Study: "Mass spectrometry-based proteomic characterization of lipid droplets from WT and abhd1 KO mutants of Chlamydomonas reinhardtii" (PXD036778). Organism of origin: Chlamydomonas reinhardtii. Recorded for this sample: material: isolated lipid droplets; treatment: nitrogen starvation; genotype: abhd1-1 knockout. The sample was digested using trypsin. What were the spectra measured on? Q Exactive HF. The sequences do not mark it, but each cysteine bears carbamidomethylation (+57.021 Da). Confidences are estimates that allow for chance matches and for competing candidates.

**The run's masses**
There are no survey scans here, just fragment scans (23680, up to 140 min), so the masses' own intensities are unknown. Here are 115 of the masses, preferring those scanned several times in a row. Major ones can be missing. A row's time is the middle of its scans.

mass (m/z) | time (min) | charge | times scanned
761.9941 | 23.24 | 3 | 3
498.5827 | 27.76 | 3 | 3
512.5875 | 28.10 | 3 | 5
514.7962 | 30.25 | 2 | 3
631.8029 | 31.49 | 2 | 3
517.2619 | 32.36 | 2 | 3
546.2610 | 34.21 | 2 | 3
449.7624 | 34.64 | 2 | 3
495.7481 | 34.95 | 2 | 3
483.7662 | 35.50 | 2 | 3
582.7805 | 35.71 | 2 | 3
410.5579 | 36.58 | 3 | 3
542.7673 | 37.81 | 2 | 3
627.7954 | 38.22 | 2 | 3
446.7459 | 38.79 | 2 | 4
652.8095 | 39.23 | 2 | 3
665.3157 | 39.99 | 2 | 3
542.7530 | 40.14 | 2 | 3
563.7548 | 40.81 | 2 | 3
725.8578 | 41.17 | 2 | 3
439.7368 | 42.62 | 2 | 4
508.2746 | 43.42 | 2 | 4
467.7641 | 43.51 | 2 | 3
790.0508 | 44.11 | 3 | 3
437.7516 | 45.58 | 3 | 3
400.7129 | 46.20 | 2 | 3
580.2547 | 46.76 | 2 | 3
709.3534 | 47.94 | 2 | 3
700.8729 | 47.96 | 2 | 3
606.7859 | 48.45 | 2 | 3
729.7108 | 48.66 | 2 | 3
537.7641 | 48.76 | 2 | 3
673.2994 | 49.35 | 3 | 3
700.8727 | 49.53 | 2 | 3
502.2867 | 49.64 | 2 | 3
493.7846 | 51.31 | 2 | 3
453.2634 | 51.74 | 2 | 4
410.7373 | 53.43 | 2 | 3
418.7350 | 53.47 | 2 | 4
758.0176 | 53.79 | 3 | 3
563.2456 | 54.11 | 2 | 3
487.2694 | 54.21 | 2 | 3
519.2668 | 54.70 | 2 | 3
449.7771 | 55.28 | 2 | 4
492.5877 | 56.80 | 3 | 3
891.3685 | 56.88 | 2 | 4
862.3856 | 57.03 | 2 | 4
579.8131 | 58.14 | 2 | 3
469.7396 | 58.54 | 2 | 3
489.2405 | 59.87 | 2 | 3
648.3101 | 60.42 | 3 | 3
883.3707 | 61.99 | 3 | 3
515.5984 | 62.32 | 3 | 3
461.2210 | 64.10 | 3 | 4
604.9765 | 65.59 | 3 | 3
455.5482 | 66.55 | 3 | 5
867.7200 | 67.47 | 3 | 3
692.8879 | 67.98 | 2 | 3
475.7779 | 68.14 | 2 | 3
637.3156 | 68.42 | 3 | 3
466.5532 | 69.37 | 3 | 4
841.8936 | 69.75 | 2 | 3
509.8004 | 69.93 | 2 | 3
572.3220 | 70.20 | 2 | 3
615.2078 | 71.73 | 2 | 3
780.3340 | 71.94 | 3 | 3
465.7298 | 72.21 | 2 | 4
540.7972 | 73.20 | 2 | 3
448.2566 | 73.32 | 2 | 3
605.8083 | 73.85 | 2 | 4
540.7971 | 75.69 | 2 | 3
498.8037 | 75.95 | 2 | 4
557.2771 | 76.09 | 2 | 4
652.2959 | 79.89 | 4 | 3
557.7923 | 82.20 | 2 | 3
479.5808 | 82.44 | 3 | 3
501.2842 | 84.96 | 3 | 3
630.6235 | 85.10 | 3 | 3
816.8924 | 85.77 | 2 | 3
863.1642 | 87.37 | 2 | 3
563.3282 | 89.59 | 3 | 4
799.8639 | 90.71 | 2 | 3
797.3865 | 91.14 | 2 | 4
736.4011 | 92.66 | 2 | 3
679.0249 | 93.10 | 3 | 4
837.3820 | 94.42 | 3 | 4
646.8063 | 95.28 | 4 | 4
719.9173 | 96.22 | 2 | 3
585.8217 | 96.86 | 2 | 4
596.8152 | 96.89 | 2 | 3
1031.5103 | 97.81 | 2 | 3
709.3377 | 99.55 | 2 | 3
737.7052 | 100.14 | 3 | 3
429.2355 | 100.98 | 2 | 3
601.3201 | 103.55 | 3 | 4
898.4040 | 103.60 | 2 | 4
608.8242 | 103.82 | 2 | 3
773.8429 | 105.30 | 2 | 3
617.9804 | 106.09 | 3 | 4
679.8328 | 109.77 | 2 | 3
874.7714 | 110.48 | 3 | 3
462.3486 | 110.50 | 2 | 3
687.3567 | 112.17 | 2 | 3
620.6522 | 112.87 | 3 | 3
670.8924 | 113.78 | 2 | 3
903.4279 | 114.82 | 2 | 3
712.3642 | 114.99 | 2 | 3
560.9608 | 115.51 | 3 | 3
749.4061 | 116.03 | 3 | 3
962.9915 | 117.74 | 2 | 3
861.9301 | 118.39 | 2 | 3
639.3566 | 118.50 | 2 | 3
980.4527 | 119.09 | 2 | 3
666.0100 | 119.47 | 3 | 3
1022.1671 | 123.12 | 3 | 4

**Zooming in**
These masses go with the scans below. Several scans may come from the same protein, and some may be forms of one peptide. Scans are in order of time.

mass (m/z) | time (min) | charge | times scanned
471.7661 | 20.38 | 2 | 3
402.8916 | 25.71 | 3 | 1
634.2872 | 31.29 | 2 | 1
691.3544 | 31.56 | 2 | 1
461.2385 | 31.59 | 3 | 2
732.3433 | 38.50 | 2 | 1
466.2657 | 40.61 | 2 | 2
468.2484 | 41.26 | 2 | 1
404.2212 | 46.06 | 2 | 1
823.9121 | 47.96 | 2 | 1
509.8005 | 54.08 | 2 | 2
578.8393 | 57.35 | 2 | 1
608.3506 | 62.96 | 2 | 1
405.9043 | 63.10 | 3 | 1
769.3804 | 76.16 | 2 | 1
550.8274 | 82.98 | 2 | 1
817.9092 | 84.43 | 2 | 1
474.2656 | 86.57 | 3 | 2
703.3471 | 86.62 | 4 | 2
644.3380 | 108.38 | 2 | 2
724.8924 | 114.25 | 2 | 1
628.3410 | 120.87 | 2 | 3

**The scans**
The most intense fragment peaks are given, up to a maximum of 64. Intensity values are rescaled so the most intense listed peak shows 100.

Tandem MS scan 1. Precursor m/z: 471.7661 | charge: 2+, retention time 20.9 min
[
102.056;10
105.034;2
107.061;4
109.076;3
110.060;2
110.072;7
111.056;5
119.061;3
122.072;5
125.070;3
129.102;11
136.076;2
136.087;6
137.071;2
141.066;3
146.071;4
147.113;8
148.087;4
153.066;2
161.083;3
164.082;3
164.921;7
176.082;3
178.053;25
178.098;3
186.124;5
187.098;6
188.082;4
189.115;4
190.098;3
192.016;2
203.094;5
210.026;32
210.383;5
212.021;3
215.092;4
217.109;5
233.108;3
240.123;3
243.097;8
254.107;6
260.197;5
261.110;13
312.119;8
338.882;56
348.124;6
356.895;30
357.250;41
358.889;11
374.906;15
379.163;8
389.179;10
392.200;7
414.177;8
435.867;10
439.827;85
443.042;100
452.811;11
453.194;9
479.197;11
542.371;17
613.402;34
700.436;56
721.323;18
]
Proposed peptides:
#1 [Acetyl]-AESAGKPLK	secure
Protein: Uncharacterized protein (CHLRE_09g405500v5, A0A2K3DF70)
Peaks accounted for: immonium E (102.06); y(1)-H2O (129.10); y(1) (147.11); b(2) (243.10); y(2) (260.20); b(3)-H2O (312.12); y(3) (357.25); y(5) (542.37); y(6) (613.40); y(7) (700.44)

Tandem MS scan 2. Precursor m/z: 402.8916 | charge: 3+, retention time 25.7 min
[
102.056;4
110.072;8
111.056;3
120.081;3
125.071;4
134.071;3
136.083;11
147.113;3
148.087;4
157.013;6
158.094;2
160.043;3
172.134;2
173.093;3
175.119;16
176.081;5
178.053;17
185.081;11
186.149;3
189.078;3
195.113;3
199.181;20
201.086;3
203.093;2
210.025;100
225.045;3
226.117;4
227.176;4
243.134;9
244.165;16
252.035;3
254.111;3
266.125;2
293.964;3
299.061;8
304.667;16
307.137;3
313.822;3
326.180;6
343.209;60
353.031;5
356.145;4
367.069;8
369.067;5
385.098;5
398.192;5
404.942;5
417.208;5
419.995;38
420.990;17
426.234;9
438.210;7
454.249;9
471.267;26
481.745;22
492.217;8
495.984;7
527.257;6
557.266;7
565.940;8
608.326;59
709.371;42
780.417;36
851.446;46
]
Proposed peptides:
#1 LLEAATHQPAR	secure
Protein: Uncharacterized protein (CHLRE_09g407850v5, A0A2K3DFF3)
Peaks accounted for: immonium E (102.06); immonium H (110.07); y(1)-NH3 (158.09); internal AT (173.09); y(1) (175.12); a(2) (199.18); internal EA (201.09); internal QP (226.12); b(2) (227.18); internal LE (243.13); internal HQ (266.13); y(5)++ (304.67); y(3)-NH3 (326.18); y(3) (343.21); y(8)++ (426.23); internal ATHQ (438.21); y(4) (471.27); y(9)-H2O++ (481.75); y(5) (608.33); y(6) (709.37); y(7) (780.42); y(8) (851.45)

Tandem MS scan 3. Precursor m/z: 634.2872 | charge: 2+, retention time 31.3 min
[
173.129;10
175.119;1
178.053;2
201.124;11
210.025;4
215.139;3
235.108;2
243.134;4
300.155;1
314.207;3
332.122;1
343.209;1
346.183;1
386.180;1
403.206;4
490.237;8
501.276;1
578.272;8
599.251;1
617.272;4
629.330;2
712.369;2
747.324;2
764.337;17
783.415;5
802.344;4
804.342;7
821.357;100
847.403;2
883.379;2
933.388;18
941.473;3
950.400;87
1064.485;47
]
Proposed peptides:
#1 DFSAAM[Oxidation]QSAPAR	probable
Protein: Flagellar associated protein (CHLRE_11g467531v5, A0A2K3D764)
Peaks accounted for: y(1) (175.12); a(2) (235.11); b(3)-H2O (332.12); y(3) (343.21); y(5) (501.28); y(6) (629.33); y(7)-CH4SO (712.37); y(8) (847.40); y(10)-CH4SO (941.47)

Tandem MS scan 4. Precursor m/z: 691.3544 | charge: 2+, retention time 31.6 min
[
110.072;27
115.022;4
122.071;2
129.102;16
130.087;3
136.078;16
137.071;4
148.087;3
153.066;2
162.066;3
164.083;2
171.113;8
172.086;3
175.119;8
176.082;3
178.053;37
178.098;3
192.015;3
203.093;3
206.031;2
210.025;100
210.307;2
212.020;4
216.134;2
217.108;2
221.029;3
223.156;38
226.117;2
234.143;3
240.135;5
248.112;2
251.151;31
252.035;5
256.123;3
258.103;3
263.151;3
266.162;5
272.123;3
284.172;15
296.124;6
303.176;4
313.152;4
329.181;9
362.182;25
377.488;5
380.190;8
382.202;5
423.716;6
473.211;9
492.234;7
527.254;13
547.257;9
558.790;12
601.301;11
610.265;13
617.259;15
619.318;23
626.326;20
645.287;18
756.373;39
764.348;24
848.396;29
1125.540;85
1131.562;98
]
Proposed peptides:
#1 HLEFVHTYAHK	secure
Protein: Uncharacterized protein (CHLRE_09g405500v5, A0A2K3DF70)
Peaks accounted for: immonium H (110.07); y(1)-H2O (129.10); y(1)-NH3 (130.09); immonium Y (136.08); a(2) (223.16); b(2) (251.15); y(2)-H2O (266.16); y(2) (284.17); b(3)-H2O (362.18); b(3) (380.19); b(6)++ (382.20); b(7)-H2O++ (423.72); internal HTYA (473.21); b(4) (527.25); y(5)-H2O (601.30); y(5) (619.32); b(5) (626.33); y(6) (756.37); y(9) (1131.56)

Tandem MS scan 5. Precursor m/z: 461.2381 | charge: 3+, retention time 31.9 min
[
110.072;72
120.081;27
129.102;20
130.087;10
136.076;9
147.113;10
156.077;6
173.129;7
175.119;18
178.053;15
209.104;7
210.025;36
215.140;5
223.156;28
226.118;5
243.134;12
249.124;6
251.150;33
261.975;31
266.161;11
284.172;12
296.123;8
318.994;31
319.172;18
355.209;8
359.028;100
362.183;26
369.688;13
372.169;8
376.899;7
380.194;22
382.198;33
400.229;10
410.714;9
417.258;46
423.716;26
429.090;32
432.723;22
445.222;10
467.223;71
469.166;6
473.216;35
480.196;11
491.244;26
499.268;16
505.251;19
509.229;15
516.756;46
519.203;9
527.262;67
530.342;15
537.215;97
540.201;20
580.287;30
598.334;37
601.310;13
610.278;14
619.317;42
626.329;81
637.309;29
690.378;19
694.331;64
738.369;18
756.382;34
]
The same neutral mass as scan 4, at another charge and at about the same time. The peaks in common include that scan's b(2), b(3), b(4), b(5), b(6)++, y(2), y(5) and y(6).
Proposed peptides:
#1 HLEFVHTYAHK	secure
Protein: Uncharacterized protein (CHLRE_09g405500v5, A0A2K3DF70)
Peaks accounted for: immonium H (110.07); immonium F (120.08); y(1)-H2O (129.10); y(1)-NH3 (130.09); immonium Y (136.08); y(1) (147.11); a(2) (223.16); b(2) (251.15); y(2)-H2O (266.16); y(2) (284.17); y(3) (355.21); b(3)-H2O (362.18); y(6)-H2O++ (369.69); internal YAH (372.17); b(3) (380.19); b(6)++ (382.20); b(7)-H2O++ (423.72); b(7)++ (432.72); internal HTYA (473.22); a(4) (499.27); b(8)-H2O++ (505.25); b(4) (527.26); a(5) (598.33); y(5)-H2O (601.31); y(5) (619.32); b(5) (626.33); y(6)-H2O (738.37); y(6) (756.38)

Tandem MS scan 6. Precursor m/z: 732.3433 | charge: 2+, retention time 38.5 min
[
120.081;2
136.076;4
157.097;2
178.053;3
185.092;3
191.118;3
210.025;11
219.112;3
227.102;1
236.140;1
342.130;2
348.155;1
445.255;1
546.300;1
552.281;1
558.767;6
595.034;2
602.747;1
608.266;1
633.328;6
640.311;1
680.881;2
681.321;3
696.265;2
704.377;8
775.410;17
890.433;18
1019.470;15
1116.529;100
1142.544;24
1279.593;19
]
Proposed peptides:
#1 SPYPEDAASTAAAGR	secure
Protein: Uncharacterized protein (CHLRE_09g407850v5, A0A2K3DFF3)
Peaks accounted for: immonium Y (136.08); a(2) (157.10); b(2) (185.09); internal PE (227.10); internal PED (342.13); b(3) (348.16); y(5) (445.26); y(6) (546.30); y(12)++ (558.77); y(7) (633.33); y(8) (704.38); y(9) (775.41); y(10) (890.43); y(11) (1019.47); y(12) (1116.53); y(13) (1279.59)

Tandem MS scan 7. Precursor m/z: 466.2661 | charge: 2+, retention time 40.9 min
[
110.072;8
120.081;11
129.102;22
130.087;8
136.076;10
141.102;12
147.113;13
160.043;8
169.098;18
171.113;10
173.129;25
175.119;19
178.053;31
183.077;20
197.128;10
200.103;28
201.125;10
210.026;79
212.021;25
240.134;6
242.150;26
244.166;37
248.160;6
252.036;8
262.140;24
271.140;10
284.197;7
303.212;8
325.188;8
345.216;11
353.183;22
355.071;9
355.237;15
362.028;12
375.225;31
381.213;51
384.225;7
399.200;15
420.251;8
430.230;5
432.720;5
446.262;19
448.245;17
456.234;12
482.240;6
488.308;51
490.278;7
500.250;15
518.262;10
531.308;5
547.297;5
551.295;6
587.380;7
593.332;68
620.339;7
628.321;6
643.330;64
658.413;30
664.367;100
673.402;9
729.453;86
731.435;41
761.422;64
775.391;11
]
Proposed peptides:
#1 VAPAFTTPK	secure
Protein: Pherophorin domain-containing protein (CHLRE_17g717850v5, A0A2K3CQ34)
Peaks accounted for: immonium F (120.08); y(1)-H2O (129.10); y(1)-NH3 (130.09); y(1) (147.11); b(2) (171.11); internal APA (240.13); y(2) (244.17); y(3) (345.22); y(7)++ (381.21); y(4) (446.26); internal PAFTT (518.26); y(5) (593.33); y(6) (664.37); y(7) (761.42)
Probably mixed in: AQAAVLLDK [z=2] - b(2) (200.10); y(2) (262.14); b(3) (271.14); y(3) (375.23); y(4) (488.31); y(5) (587.38); y(6) (658.41); y(7) (729.45)

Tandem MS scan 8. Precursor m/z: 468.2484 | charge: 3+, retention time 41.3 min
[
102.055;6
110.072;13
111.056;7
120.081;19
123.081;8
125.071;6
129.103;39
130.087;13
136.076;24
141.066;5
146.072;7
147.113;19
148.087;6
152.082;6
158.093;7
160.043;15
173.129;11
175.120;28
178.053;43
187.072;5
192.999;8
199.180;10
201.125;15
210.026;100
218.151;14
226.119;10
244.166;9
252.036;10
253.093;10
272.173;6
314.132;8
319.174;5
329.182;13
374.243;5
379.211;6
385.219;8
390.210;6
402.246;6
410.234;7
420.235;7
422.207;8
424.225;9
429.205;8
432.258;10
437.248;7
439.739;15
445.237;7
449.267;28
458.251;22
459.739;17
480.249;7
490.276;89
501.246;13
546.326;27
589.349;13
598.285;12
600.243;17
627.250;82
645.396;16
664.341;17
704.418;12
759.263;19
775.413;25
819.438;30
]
Proposed peptides:
#1 QTYDHIVATGVAK	probable
Protein: NAR1.3 (Q6IYG1)
Peaks accounted for: immonium H (110.07); y(1)-H2O (129.10); y(1)-NH3 (130.09); immonium Y (136.08); y(1) (147.11); y(2)-NH3 (201.13); y(2) (218.15); b(5)-H2O++ (314.13); internal VATG (329.18); y(4) (374.24); b(7)++ (429.21); y(6) (546.33); b(5)-H2O (627.25); y(7) (645.40)

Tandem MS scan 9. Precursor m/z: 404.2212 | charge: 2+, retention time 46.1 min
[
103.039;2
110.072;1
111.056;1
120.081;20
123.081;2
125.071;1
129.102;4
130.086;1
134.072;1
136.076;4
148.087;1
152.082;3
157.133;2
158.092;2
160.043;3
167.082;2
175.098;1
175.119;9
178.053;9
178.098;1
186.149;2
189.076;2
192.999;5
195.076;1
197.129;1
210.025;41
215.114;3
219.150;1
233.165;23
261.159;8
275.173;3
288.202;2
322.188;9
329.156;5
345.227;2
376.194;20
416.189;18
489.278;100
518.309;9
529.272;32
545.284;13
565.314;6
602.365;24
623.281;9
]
Proposed peptides:
#1 [Acetyl]-YLGISGR	probable
Protein: Uncharacterized 11.4 kDa protein in trnR-chlB intergenic region (P37825)
Peaks accounted for: immonium Y (136.08); y(1)-NH3 (158.09); y(1) (175.12); y(2)-NH3 (215.11); b(3) (376.19); b(4) (489.28); y(6) (602.37)

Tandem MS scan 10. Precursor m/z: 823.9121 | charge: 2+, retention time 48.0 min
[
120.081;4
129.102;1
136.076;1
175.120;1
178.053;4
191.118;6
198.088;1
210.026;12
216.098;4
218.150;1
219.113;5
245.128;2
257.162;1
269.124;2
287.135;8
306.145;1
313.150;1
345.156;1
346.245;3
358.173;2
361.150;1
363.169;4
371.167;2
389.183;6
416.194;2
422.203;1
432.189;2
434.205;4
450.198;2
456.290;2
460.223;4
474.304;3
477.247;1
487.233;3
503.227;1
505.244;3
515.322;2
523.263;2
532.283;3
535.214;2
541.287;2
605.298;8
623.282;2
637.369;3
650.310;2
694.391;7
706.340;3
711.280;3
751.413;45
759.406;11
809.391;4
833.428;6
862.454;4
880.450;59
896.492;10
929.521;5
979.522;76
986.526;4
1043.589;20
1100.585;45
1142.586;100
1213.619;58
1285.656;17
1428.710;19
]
Proposed peptides:
#1 FASGAAYVEGGYQKAK	secure
Protein: Uncharacterized protein (CHLRE_09g405500v5, A0A2K3DF70)
Peaks accounted for: immonium F (120.08); y(1)-H2O (129.10); immonium Y (136.08); a(2) (191.12); internal ASG-H2O (198.09); internal ASG (216.10); y(2) (218.15); b(2) (219.11); internal QK (257.16); internal ASGA (287.14); b(3) (306.15); b(4)-H2O (345.16); y(3) (346.25); b(4) (363.17); b(5)-H2O (416.19); b(5) (434.21); y(4)-H2O (456.29); y(4) (474.30); a(6) (477.25); b(6)-H2O (487.23); b(6) (505.24); y(5) (637.37); y(6) (694.39); b(14)-H2O++ (706.34); y(7) (751.41); y(8) (880.45); y(9) (979.52); y(10) (1142.59); y(11) (1213.62); y(14) (1428.71)
Probably mixed in: GGSASGGAGGGGLGGLGGGVSR [z=2] - y(1) (175.12); y(6) (532.28); y(11) (929.52); y(14) (1100.59); y(17) (1285.66)

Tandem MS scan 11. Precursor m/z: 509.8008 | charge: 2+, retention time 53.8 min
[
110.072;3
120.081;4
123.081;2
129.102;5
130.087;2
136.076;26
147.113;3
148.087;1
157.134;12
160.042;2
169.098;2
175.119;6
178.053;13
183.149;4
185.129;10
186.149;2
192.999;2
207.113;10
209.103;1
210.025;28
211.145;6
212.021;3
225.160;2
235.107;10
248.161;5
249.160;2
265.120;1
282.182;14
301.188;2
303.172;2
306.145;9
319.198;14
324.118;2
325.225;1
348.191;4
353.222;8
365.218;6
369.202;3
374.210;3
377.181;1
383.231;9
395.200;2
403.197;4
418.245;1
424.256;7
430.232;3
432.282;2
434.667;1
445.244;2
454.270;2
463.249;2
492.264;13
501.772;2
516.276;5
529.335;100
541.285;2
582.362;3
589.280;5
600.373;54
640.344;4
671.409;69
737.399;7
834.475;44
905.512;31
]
Proposed peptides:
#1 LAYAAPLATK	secure
Protein: Uncharacterized protein (CHLRE_09g405500v5, A0A2K3DF70)
Peaks accounted for: y(1)-H2O (129.10); y(1)-NH3 (130.09); immonium Y (136.08); y(1) (147.11); a(2) (157.13); internal AP (169.10); internal PL-CO (183.15); b(2) (185.13); internal AY-CO (207.11); internal PL (211.15); internal AY (235.11); y(2) (248.16); internal APL (282.18); y(3)-H2O (301.19); internal AYA (306.15); y(3) (319.20); b(3) (348.19); internal AAPL (353.22); internal AYAA (377.18); internal PLAT (383.23); internal YAAP (403.20); y(4) (432.28); y(5) (529.34); y(6)-H2O (582.36); y(6) (600.37); y(7) (671.41); y(8) (834.48); y(9) (905.51)

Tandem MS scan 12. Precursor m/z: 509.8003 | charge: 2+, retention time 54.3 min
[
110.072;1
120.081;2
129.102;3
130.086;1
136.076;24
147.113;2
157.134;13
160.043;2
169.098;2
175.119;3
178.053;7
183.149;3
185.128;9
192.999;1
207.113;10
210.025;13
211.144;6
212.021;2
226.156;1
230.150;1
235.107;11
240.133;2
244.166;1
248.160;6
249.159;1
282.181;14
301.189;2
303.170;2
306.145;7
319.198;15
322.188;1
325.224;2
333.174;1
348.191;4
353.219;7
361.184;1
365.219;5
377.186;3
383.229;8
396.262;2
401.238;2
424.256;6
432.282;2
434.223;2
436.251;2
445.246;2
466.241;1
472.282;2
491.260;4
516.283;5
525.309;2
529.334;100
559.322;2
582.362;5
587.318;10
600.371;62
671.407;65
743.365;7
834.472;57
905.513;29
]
The same precursor as scan 11. Shared peaks include scan 11's y(2), y(3), y(4), y(5), y(6), y(7), y(8) and y(9).
Proposed peptides:
#1 LAYAAPLATK	secure
Protein: Uncharacterized protein (CHLRE_09g405500v5, A0A2K3DF70)
Peaks accounted for: y(1)-H2O (129.10); y(1)-NH3 (130.09); immonium Y (136.08); y(1) (147.11); a(2) (157.13); internal AP (169.10); internal PL-CO (183.15); b(2) (185.13); internal AY-CO (207.11); internal PL (211.14); y(2)-H2O (230.15); internal AY (235.11); internal AAP (240.13); y(2) (248.16); internal APL (282.18); y(3)-H2O (301.19); internal AYA (306.15); y(3) (319.20); b(3) (348.19); internal AAPL (353.22); internal PLAT (383.23); y(4) (432.28); y(5) (529.33); a(6) (559.32); y(6)-H2O (582.36); b(6) (587.32); y(6) (600.37); y(7) (671.41); y(8) (834.47); y(9) (905.51)

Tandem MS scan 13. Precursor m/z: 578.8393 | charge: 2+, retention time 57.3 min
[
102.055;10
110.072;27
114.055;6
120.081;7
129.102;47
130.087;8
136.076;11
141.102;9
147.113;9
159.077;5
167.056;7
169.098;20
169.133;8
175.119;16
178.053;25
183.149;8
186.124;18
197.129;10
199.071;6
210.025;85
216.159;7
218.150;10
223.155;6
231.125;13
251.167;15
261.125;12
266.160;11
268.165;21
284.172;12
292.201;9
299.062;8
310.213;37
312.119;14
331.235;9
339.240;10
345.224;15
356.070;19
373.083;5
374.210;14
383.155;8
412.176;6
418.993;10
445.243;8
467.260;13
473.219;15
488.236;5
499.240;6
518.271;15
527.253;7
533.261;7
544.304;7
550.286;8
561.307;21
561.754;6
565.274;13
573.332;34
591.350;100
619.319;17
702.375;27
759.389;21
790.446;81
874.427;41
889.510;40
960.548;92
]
Proposed peptides:
#1 VPAVAQPYIAK	secure
Protein: Uncharacterized protein (CHLRE_09g405500v5, A0A2K3DF70)
Peaks accounted for: y(1)-H2O (129.10); y(1)-NH3 (130.09); immonium Y (136.08); y(1) (147.11); a(2) (169.13); b(2) (197.13); y(2) (218.15); b(3) (268.17); y(3) (331.24); internal PYI (374.21); internal PYIA (445.24); internal PAVAQ (467.26); y(5) (591.35); y(6)-NH3 (702.38); y(7) (790.45); y(8) (889.51); y(9) (960.55)

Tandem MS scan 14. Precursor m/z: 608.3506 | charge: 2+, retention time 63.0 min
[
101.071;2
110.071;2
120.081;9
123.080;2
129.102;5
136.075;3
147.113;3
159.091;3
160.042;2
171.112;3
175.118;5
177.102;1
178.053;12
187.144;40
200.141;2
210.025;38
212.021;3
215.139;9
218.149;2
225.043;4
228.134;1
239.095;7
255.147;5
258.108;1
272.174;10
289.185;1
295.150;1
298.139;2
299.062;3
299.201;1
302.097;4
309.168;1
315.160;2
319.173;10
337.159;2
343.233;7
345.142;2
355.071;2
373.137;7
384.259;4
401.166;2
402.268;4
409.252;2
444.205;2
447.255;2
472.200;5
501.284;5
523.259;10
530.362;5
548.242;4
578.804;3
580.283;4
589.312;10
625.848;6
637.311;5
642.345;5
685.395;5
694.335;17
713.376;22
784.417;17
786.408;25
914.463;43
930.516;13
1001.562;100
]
Proposed peptides:
#1 TIADDAVKLAAK	secure
Protein: Acetyl-coenzyme A synthetase (CHLRE_07g353450v5, A8JFR9)
Peaks accounted for: y(1)-H2O (129.10); y(1) (147.11); a(2) (187.14); b(2) (215.14); y(2) (218.15); y(3) (289.19); internal ADD (302.10); internal ADDA (373.14); y(4)-H2O (384.26); internal DDAV (401.17); y(4) (402.27); y(10)++ (501.28); y(5) (530.36); y(9) (930.52); y(10) (1001.56)

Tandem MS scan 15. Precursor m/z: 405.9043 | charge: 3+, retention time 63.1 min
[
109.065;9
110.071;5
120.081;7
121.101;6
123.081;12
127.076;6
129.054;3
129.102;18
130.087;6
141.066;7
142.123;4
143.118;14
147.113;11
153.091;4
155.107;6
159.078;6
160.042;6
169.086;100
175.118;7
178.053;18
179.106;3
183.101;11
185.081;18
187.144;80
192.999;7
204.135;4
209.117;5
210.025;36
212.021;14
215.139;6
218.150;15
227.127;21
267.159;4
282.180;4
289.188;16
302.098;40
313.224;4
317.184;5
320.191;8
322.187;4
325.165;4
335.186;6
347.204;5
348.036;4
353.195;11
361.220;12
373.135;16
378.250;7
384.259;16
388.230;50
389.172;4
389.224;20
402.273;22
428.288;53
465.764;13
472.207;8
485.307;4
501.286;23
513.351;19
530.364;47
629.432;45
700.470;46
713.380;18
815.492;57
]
Same neutral mass as scan 14, in a different charge state and at about the same time. The peaks in common include scan 14's b(2), y(1), y(2), y(3), y(4), y(5) and y(10)++.
Proposed peptides:
#1 TIADDAVKLAAK	secure
Protein: Acetyl-coenzyme A synthetase (CHLRE_07g353450v5, A8JFR9)
Peaks accounted for: y(1)-H2O (129.10); y(1)-NH3 (130.09); y(1) (147.11); a(2) (187.14); b(2) (215.14); y(2) (218.15); y(3) (289.19); internal ADD (302.10); internal KLA (313.22); internal ADDA (373.14); y(4)-H2O (384.26); y(4) (402.27); y(9)++ (465.76); y(10)++ (501.29); y(5) (530.36); y(6) (629.43); y(7) (700.47); y(8) (815.49)

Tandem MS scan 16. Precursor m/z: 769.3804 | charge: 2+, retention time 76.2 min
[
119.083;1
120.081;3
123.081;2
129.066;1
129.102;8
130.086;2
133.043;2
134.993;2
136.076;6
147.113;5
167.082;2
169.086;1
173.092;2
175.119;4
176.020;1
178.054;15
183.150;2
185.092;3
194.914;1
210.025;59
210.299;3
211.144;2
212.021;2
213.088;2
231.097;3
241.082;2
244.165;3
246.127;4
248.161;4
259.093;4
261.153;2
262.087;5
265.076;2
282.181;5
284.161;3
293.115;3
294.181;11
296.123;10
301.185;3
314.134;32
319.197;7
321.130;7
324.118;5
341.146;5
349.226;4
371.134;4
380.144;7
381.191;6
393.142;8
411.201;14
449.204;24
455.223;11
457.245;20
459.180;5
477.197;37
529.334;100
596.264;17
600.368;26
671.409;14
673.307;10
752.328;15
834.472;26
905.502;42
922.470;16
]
Compared with scan 11, this peptide measures about 519.16 Da heavier. Recurring here: that scan's y(1), y(2), y(3), y(5), y(6), y(7), y(8) and y(9).
Proposed peptides:
#1 EETCLAYAAPLATK	secure
Protein: Uncharacterized protein (CHLRE_09g405500v5, A0A2K3DF70)
Peaks accounted for: y(1)-H2O (129.10); y(1)-NH3 (130.09); immonium C(cam) (133.04); immonium Y (136.08); y(1) (147.11); a(2) (231.10); b(2)-H2O (241.08); y(2) (248.16); b(2) (259.09); internal APL (282.18); y(3)-H2O (301.19); y(3) (319.20); y(5) (529.33); y(6) (600.37); y(7) (671.41); y(8) (834.47); y(9) (905.50)

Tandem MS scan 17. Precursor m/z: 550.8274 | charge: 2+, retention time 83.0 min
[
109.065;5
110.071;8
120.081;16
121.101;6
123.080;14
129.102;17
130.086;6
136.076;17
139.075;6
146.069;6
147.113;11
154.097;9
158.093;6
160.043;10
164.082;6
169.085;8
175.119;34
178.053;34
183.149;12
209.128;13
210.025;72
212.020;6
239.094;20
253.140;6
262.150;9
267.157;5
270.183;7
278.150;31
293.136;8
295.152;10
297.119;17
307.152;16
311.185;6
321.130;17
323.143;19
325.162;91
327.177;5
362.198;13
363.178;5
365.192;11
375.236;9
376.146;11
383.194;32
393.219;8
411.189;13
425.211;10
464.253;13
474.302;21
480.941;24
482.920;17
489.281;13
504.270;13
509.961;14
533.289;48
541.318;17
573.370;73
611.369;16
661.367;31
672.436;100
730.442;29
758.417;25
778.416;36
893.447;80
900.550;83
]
Proposed peptides:
#1 QADIVVVLSR selected as M+1	secure
Protein: Uncharacterized protein (CHLRE_04g228650v5, A0A2K3DUU4)
Peaks accounted for: y(1)-NH3 (158.09); y(1) (175.12); y(2) (262.15); b(3)-H2O (297.12); y(3) (375.24); b(4)-NH3 (411.19); y(4) (474.30); precursor-H2O++ (541.32); y(5) (573.37); y(6) (672.44); y(8) (900.55)

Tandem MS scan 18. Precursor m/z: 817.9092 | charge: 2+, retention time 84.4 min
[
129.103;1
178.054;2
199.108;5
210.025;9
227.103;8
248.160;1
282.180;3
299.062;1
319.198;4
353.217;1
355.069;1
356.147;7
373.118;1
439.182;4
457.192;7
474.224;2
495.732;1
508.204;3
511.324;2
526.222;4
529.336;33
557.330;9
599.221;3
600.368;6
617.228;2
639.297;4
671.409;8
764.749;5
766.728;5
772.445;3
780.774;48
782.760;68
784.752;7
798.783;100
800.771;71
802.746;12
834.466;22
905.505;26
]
Compared with scan 16, the neutral mass is about 97.06 Da heavier. Shared peaks include scan 16's y(2), y(3), y(5), y(6), y(7), y(8) and y(9). Shifted by that mass: scan 16's b(2) to 356.15 (b(3) here).
Proposed peptides:
#1 [Delta:H(2)C(2)]-AEETCLAYAAPLATK	probable
Protein: Uncharacterized protein (CHLRE_09g405500v5, A0A2K3DF70)
Peaks accounted for: y(1)-H2O (129.10); a(2) (199.11); b(2) (227.10); y(2) (248.16); internal APL (282.18); y(3) (319.20); internal AAPL (353.22); b(3) (356.15); b(4)-H2O (439.18); b(4) (457.19); y(5)-H2O (511.32); y(5) (529.34); b(5)-H2O (599.22); y(6) (600.37); b(5) (617.23); y(7) (671.41); y(8) (834.47); y(9) (905.51)

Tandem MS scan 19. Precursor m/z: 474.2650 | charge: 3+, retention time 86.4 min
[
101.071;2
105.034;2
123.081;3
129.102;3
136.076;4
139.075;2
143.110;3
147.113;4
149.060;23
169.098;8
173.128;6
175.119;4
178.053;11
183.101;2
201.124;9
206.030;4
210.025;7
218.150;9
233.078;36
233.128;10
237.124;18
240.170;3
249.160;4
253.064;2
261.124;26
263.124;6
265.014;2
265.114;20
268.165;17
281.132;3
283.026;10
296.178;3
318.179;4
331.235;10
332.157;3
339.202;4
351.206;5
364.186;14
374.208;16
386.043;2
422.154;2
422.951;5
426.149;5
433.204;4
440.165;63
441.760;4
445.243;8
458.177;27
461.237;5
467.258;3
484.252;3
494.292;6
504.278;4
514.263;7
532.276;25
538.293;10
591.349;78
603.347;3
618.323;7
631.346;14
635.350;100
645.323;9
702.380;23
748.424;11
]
Relative to scan 13, this peptide measures about 264.11 Da heavier. Shared peaks include scan 13's y(1), y(2), y(3) and y(5). Shifted by that mass: that scan's b(2) to 461.24 (b(4) here), b(3) to 532.28 (b(5) here).
Proposed peptides:
#1 TYVPAVAQPYIAK	secure
Protein: Uncharacterized protein (CHLRE_09g405500v5, A0A2K3DF70)
Peaks accounted for: immonium Q (101.07); y(1)-H2O (129.10); immonium Y (136.08); y(1) (147.11); y(2)-NH3 (201.12); y(2) (218.15); a(2) (237.12); b(2) (265.11); internal VPA (268.17); y(5)++ (296.18); y(3) (331.24); internal PAVA (339.20); b(3) (364.19); internal PYI (374.21); internal PYIA (445.24); b(4) (461.24); internal PAVAQ (467.26); y(4) (494.29); a(5) (504.28); b(5)-H2O (514.26); b(5) (532.28); y(5) (591.35); a(6) (603.35); b(6) (631.35); b(7) (702.38)

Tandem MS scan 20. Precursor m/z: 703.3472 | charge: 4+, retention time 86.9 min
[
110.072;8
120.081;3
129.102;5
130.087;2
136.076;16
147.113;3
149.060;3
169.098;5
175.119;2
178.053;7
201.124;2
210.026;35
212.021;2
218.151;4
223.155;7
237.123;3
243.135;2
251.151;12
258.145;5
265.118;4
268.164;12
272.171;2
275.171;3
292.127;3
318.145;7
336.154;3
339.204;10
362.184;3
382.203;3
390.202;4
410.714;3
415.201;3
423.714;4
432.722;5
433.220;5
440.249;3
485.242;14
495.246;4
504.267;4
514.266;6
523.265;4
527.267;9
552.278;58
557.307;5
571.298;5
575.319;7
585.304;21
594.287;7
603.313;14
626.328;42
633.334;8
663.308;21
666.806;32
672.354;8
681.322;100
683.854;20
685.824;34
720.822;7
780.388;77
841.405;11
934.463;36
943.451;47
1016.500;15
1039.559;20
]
Relative to scan 4, the neutral mass is about 1428.67 Da heavier. Shared peaks include scan 4's b(2), b(4), b(5) and b(6)++.
Proposed peptides:
#1 HLEFVHTYAHKFASGAAYVEGGYQK	secure
Protein: Uncharacterized protein (CHLRE_09g405500v5, A0A2K3DF70)
Peaks accounted for: immonium H (110.07); immonium F (120.08); y(1)-H2O (129.10); y(1)-NH3 (130.09); immonium Y (136.08); y(1) (147.11); a(2) (223.16); internal TY-CO (237.12); internal LE (243.14); b(2) (251.15); y(2)-NH3 (258.15); internal TY (265.12); y(2) (275.17); internal YQ (292.13); internal TYA-H2O (318.15); internal TYA (336.15); b(3)-H2O (362.18); b(6)++ (382.20); internal LEF (390.20); b(7)-H2O++ (423.71); b(7)++ (432.72); b(7)++ M+1 (433.22); b(12)+++ (504.27); b(4) (527.27); y(5) (552.28); b(5) (626.33); y(6)-H2O (663.31); y(6) (681.32); y(7) (780.39); b(17)++ (934.46); y(8) (943.45)

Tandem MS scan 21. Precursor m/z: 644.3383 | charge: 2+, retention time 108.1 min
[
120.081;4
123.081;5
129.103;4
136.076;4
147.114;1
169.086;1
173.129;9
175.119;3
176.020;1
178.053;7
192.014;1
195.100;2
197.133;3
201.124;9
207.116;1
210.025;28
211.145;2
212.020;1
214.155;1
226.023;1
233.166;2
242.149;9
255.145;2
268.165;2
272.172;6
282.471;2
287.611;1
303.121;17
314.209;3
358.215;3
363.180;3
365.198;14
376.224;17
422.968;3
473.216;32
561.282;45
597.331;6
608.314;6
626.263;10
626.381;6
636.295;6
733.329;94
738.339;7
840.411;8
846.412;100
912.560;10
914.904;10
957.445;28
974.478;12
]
Proposed peptides:
#1 SLLQLGDAW[Dioxidation]PR	probable
Protein: Acetyl-coenzyme A synthetase (CHLRE_07g353450v5, A8JFR9)
Peaks accounted for: a(2) (173.13); y(1) (175.12); b(2) (201.12); internal LQ-CO (214.16); internal LQ (242.15); y(2)-NH3 (255.15); y(2) (272.17); b(3) (314.21); y(3)-NH3 (473.22); y(4) (561.28); y(6) (733.33); y(7) (846.41); y(8)-NH3 (957.45); y(8) (974.48)

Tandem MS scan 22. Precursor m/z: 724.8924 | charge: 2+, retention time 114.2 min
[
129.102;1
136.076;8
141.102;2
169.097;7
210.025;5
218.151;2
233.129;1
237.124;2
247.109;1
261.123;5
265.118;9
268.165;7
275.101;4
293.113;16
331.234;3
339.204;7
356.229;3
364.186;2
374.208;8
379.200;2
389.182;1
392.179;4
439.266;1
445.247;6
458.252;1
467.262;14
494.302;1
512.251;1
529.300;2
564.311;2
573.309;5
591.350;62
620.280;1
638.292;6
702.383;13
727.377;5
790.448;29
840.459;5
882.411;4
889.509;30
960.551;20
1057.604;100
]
Relative to scan 19, the neutral mass is about 28.00 Da heavier. The peaks in common include that scan's y(2), y(3), y(4) and y(5). Moved by the same mass: that scan's b(2) to 293.11, b(3) to 392.18.
Proposed peptides:
#1 [Formyl]-TYVPAVAQPYIAK	favoured
#2 T[Formyl]YVPAVAQPYIAK	outside chance
Protein: Uncharacterized protein (CHLRE_09g405500v5, A0A2K3DF70)
Fragments explained for the first candidate: y(1)-H2O (129.10); immonium Y (136.08); internal PA-CO (141.10); internal PA (169.10); y(2) (218.15); internal PY-CO (233.13); internal PY (261.12); a(2) (265.12); internal VPA (268.17); b(2)-H2O (275.10); b(2) (293.11); y(3) (331.23); internal PAVA (339.20); a(3) (364.19); internal PYI (374.21); internal QPY (389.18); b(3) (392.18); internal PYIA (445.25); internal PAVAQ (467.26); y(4) (494.30); y(10)++ (529.30); internal PAVAQP (564.31); y(5) (591.35); y(6)-NH3 (702.38); y(7) (790.45); y(8) (889.51); y(9) (960.55); y(10) (1057.60)

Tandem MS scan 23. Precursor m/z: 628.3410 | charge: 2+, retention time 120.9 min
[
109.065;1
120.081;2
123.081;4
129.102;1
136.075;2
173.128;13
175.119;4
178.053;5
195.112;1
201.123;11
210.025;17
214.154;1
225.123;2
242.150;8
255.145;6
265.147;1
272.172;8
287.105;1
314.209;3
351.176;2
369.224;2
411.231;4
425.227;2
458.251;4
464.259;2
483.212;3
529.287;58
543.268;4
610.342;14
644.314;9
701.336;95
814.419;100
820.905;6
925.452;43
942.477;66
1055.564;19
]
Relative to scan 21, the neutral mass is about 31.99 Da lighter. The peaks in common include scan 21's b(2), b(3), y(1) and y(2). Moved by the same mass: that scan's y(4) to 529.29, y(6) to 701.34, y(7) to 814.42, y(8) to 942.48.
Proposed peptides:
#1 SLLQLGDAWPR	secure
Protein: Acetyl-coenzyme A synthetase (CHLRE_07g353450v5, A8JFR9)
Peaks accounted for: a(2) (173.13); y(1) (175.12); b(2) (201.12); internal LQ-CO (214.15); internal LQ (242.15); y(2)-NH3 (255.15); y(2) (272.17); b(3) (314.21); y(6)++ (351.18); y(3) (458.25); y(4) (529.29); y(5) (644.31); y(6) (701.34); y(7) (814.42); y(8)-NH3 (925.45); y(8) (942.48); y(9) (1055.56)

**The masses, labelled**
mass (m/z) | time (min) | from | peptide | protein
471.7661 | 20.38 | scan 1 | [Acetyl]-AESAGKPLK | Uncharacterized protein (A0A2K3DF70)
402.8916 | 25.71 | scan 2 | LLEAATHQPAR | Uncharacterized protein (A0A2K3DFF3)
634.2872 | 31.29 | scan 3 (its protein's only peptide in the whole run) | DFSAAM[Oxidation]QSAPAR | Flagellar associated protein (A0A2K3D764) (rests on one peptide)
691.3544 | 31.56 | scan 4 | HLEFVHTYAHK | Uncharacterized protein (A0A2K3DF70)
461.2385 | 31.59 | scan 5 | HLEFVHTYAHK | Uncharacterized protein (A0A2K3DF70)
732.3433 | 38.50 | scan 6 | SPYPEDAASTAAAGR | Uncharacterized protein (A0A2K3DFF3)
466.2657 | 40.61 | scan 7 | VAPAFTTPK | Pherophorin domain-containing protein (A0A2K3CQ34)
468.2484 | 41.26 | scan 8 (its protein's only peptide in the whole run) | QTYDHIVATGVAK | NAR1.3 (Q6IYG1) (rests on one peptide)
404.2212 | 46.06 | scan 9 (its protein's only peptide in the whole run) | [Acetyl]-YLGISGR | Uncharacterized 11.4 kDa protein in trnR-chlB intergenic region (P37825) (rests on one peptide)
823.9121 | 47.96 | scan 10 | FASGAAYVEGGYQKAK | Uncharacterized protein (A0A2K3DF70)
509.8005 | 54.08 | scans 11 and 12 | LAYAAPLATK | Uncharacterized protein (A0A2K3DF70)
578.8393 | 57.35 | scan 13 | VPAVAQPYIAK | Uncharacterized protein (A0A2K3DF70)
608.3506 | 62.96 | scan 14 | TIADDAVKLAAK | Acetyl-coenzyme A synthetase (A8JFR9)
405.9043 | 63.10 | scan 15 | TIADDAVKLAAK | Acetyl-coenzyme A synthetase (A8JFR9)
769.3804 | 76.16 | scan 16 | EETCLAYAAPLATK | Uncharacterized protein (A0A2K3DF70)
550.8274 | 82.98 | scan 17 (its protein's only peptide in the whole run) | QADIVVVLSR selected as M+1 | Uncharacterized protein (A0A2K3DUU4) (rests on one peptide)
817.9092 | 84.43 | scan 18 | [Delta:H(2)C(2)]-AEETCLAYAAPLATK | Uncharacterized protein (A0A2K3DF70)
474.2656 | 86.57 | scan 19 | TYVPAVAQPYIAK | Uncharacterized protein (A0A2K3DF70)
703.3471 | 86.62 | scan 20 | HLEFVHTYAHKFASGAAYVEGGYQK | Uncharacterized protein (A0A2K3DF70)
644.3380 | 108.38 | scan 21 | SLLQLGDAW[Dioxidation]PR | Acetyl-coenzyme A synthetase (A8JFR9)
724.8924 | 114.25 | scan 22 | [Formyl]-TYVPAVAQPYIAK (site uncertain) | Uncharacterized protein (A0A2K3DF70)
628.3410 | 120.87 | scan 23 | SLLQLGDAWPR | Acetyl-coenzyme A synthetase (A8JFR9)

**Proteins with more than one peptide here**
- Scans 1, 4, 5, 10, 11, 12, 13, 16, 18, 19, 20 and 22: 9 peptides of Uncharacterized protein (CHLRE_09g405500v5, A0A2K3DF70). These scans cover residues 2-65 of its 255 residues.
- Scans 2 and 6: 2 peptides of Uncharacterized protein (CHLRE_09g407850v5, A0A2K3DFF3). These scans cover residues 171-196 of its 291 residues.
- Scans 14, 15, 21 and 23: 2 peptides of Acetyl-coenzyme A synthetase (CHLRE_07g353450v5, A8JFR9). These scans cover residues 211-222 and 380-390 of its 667 residues.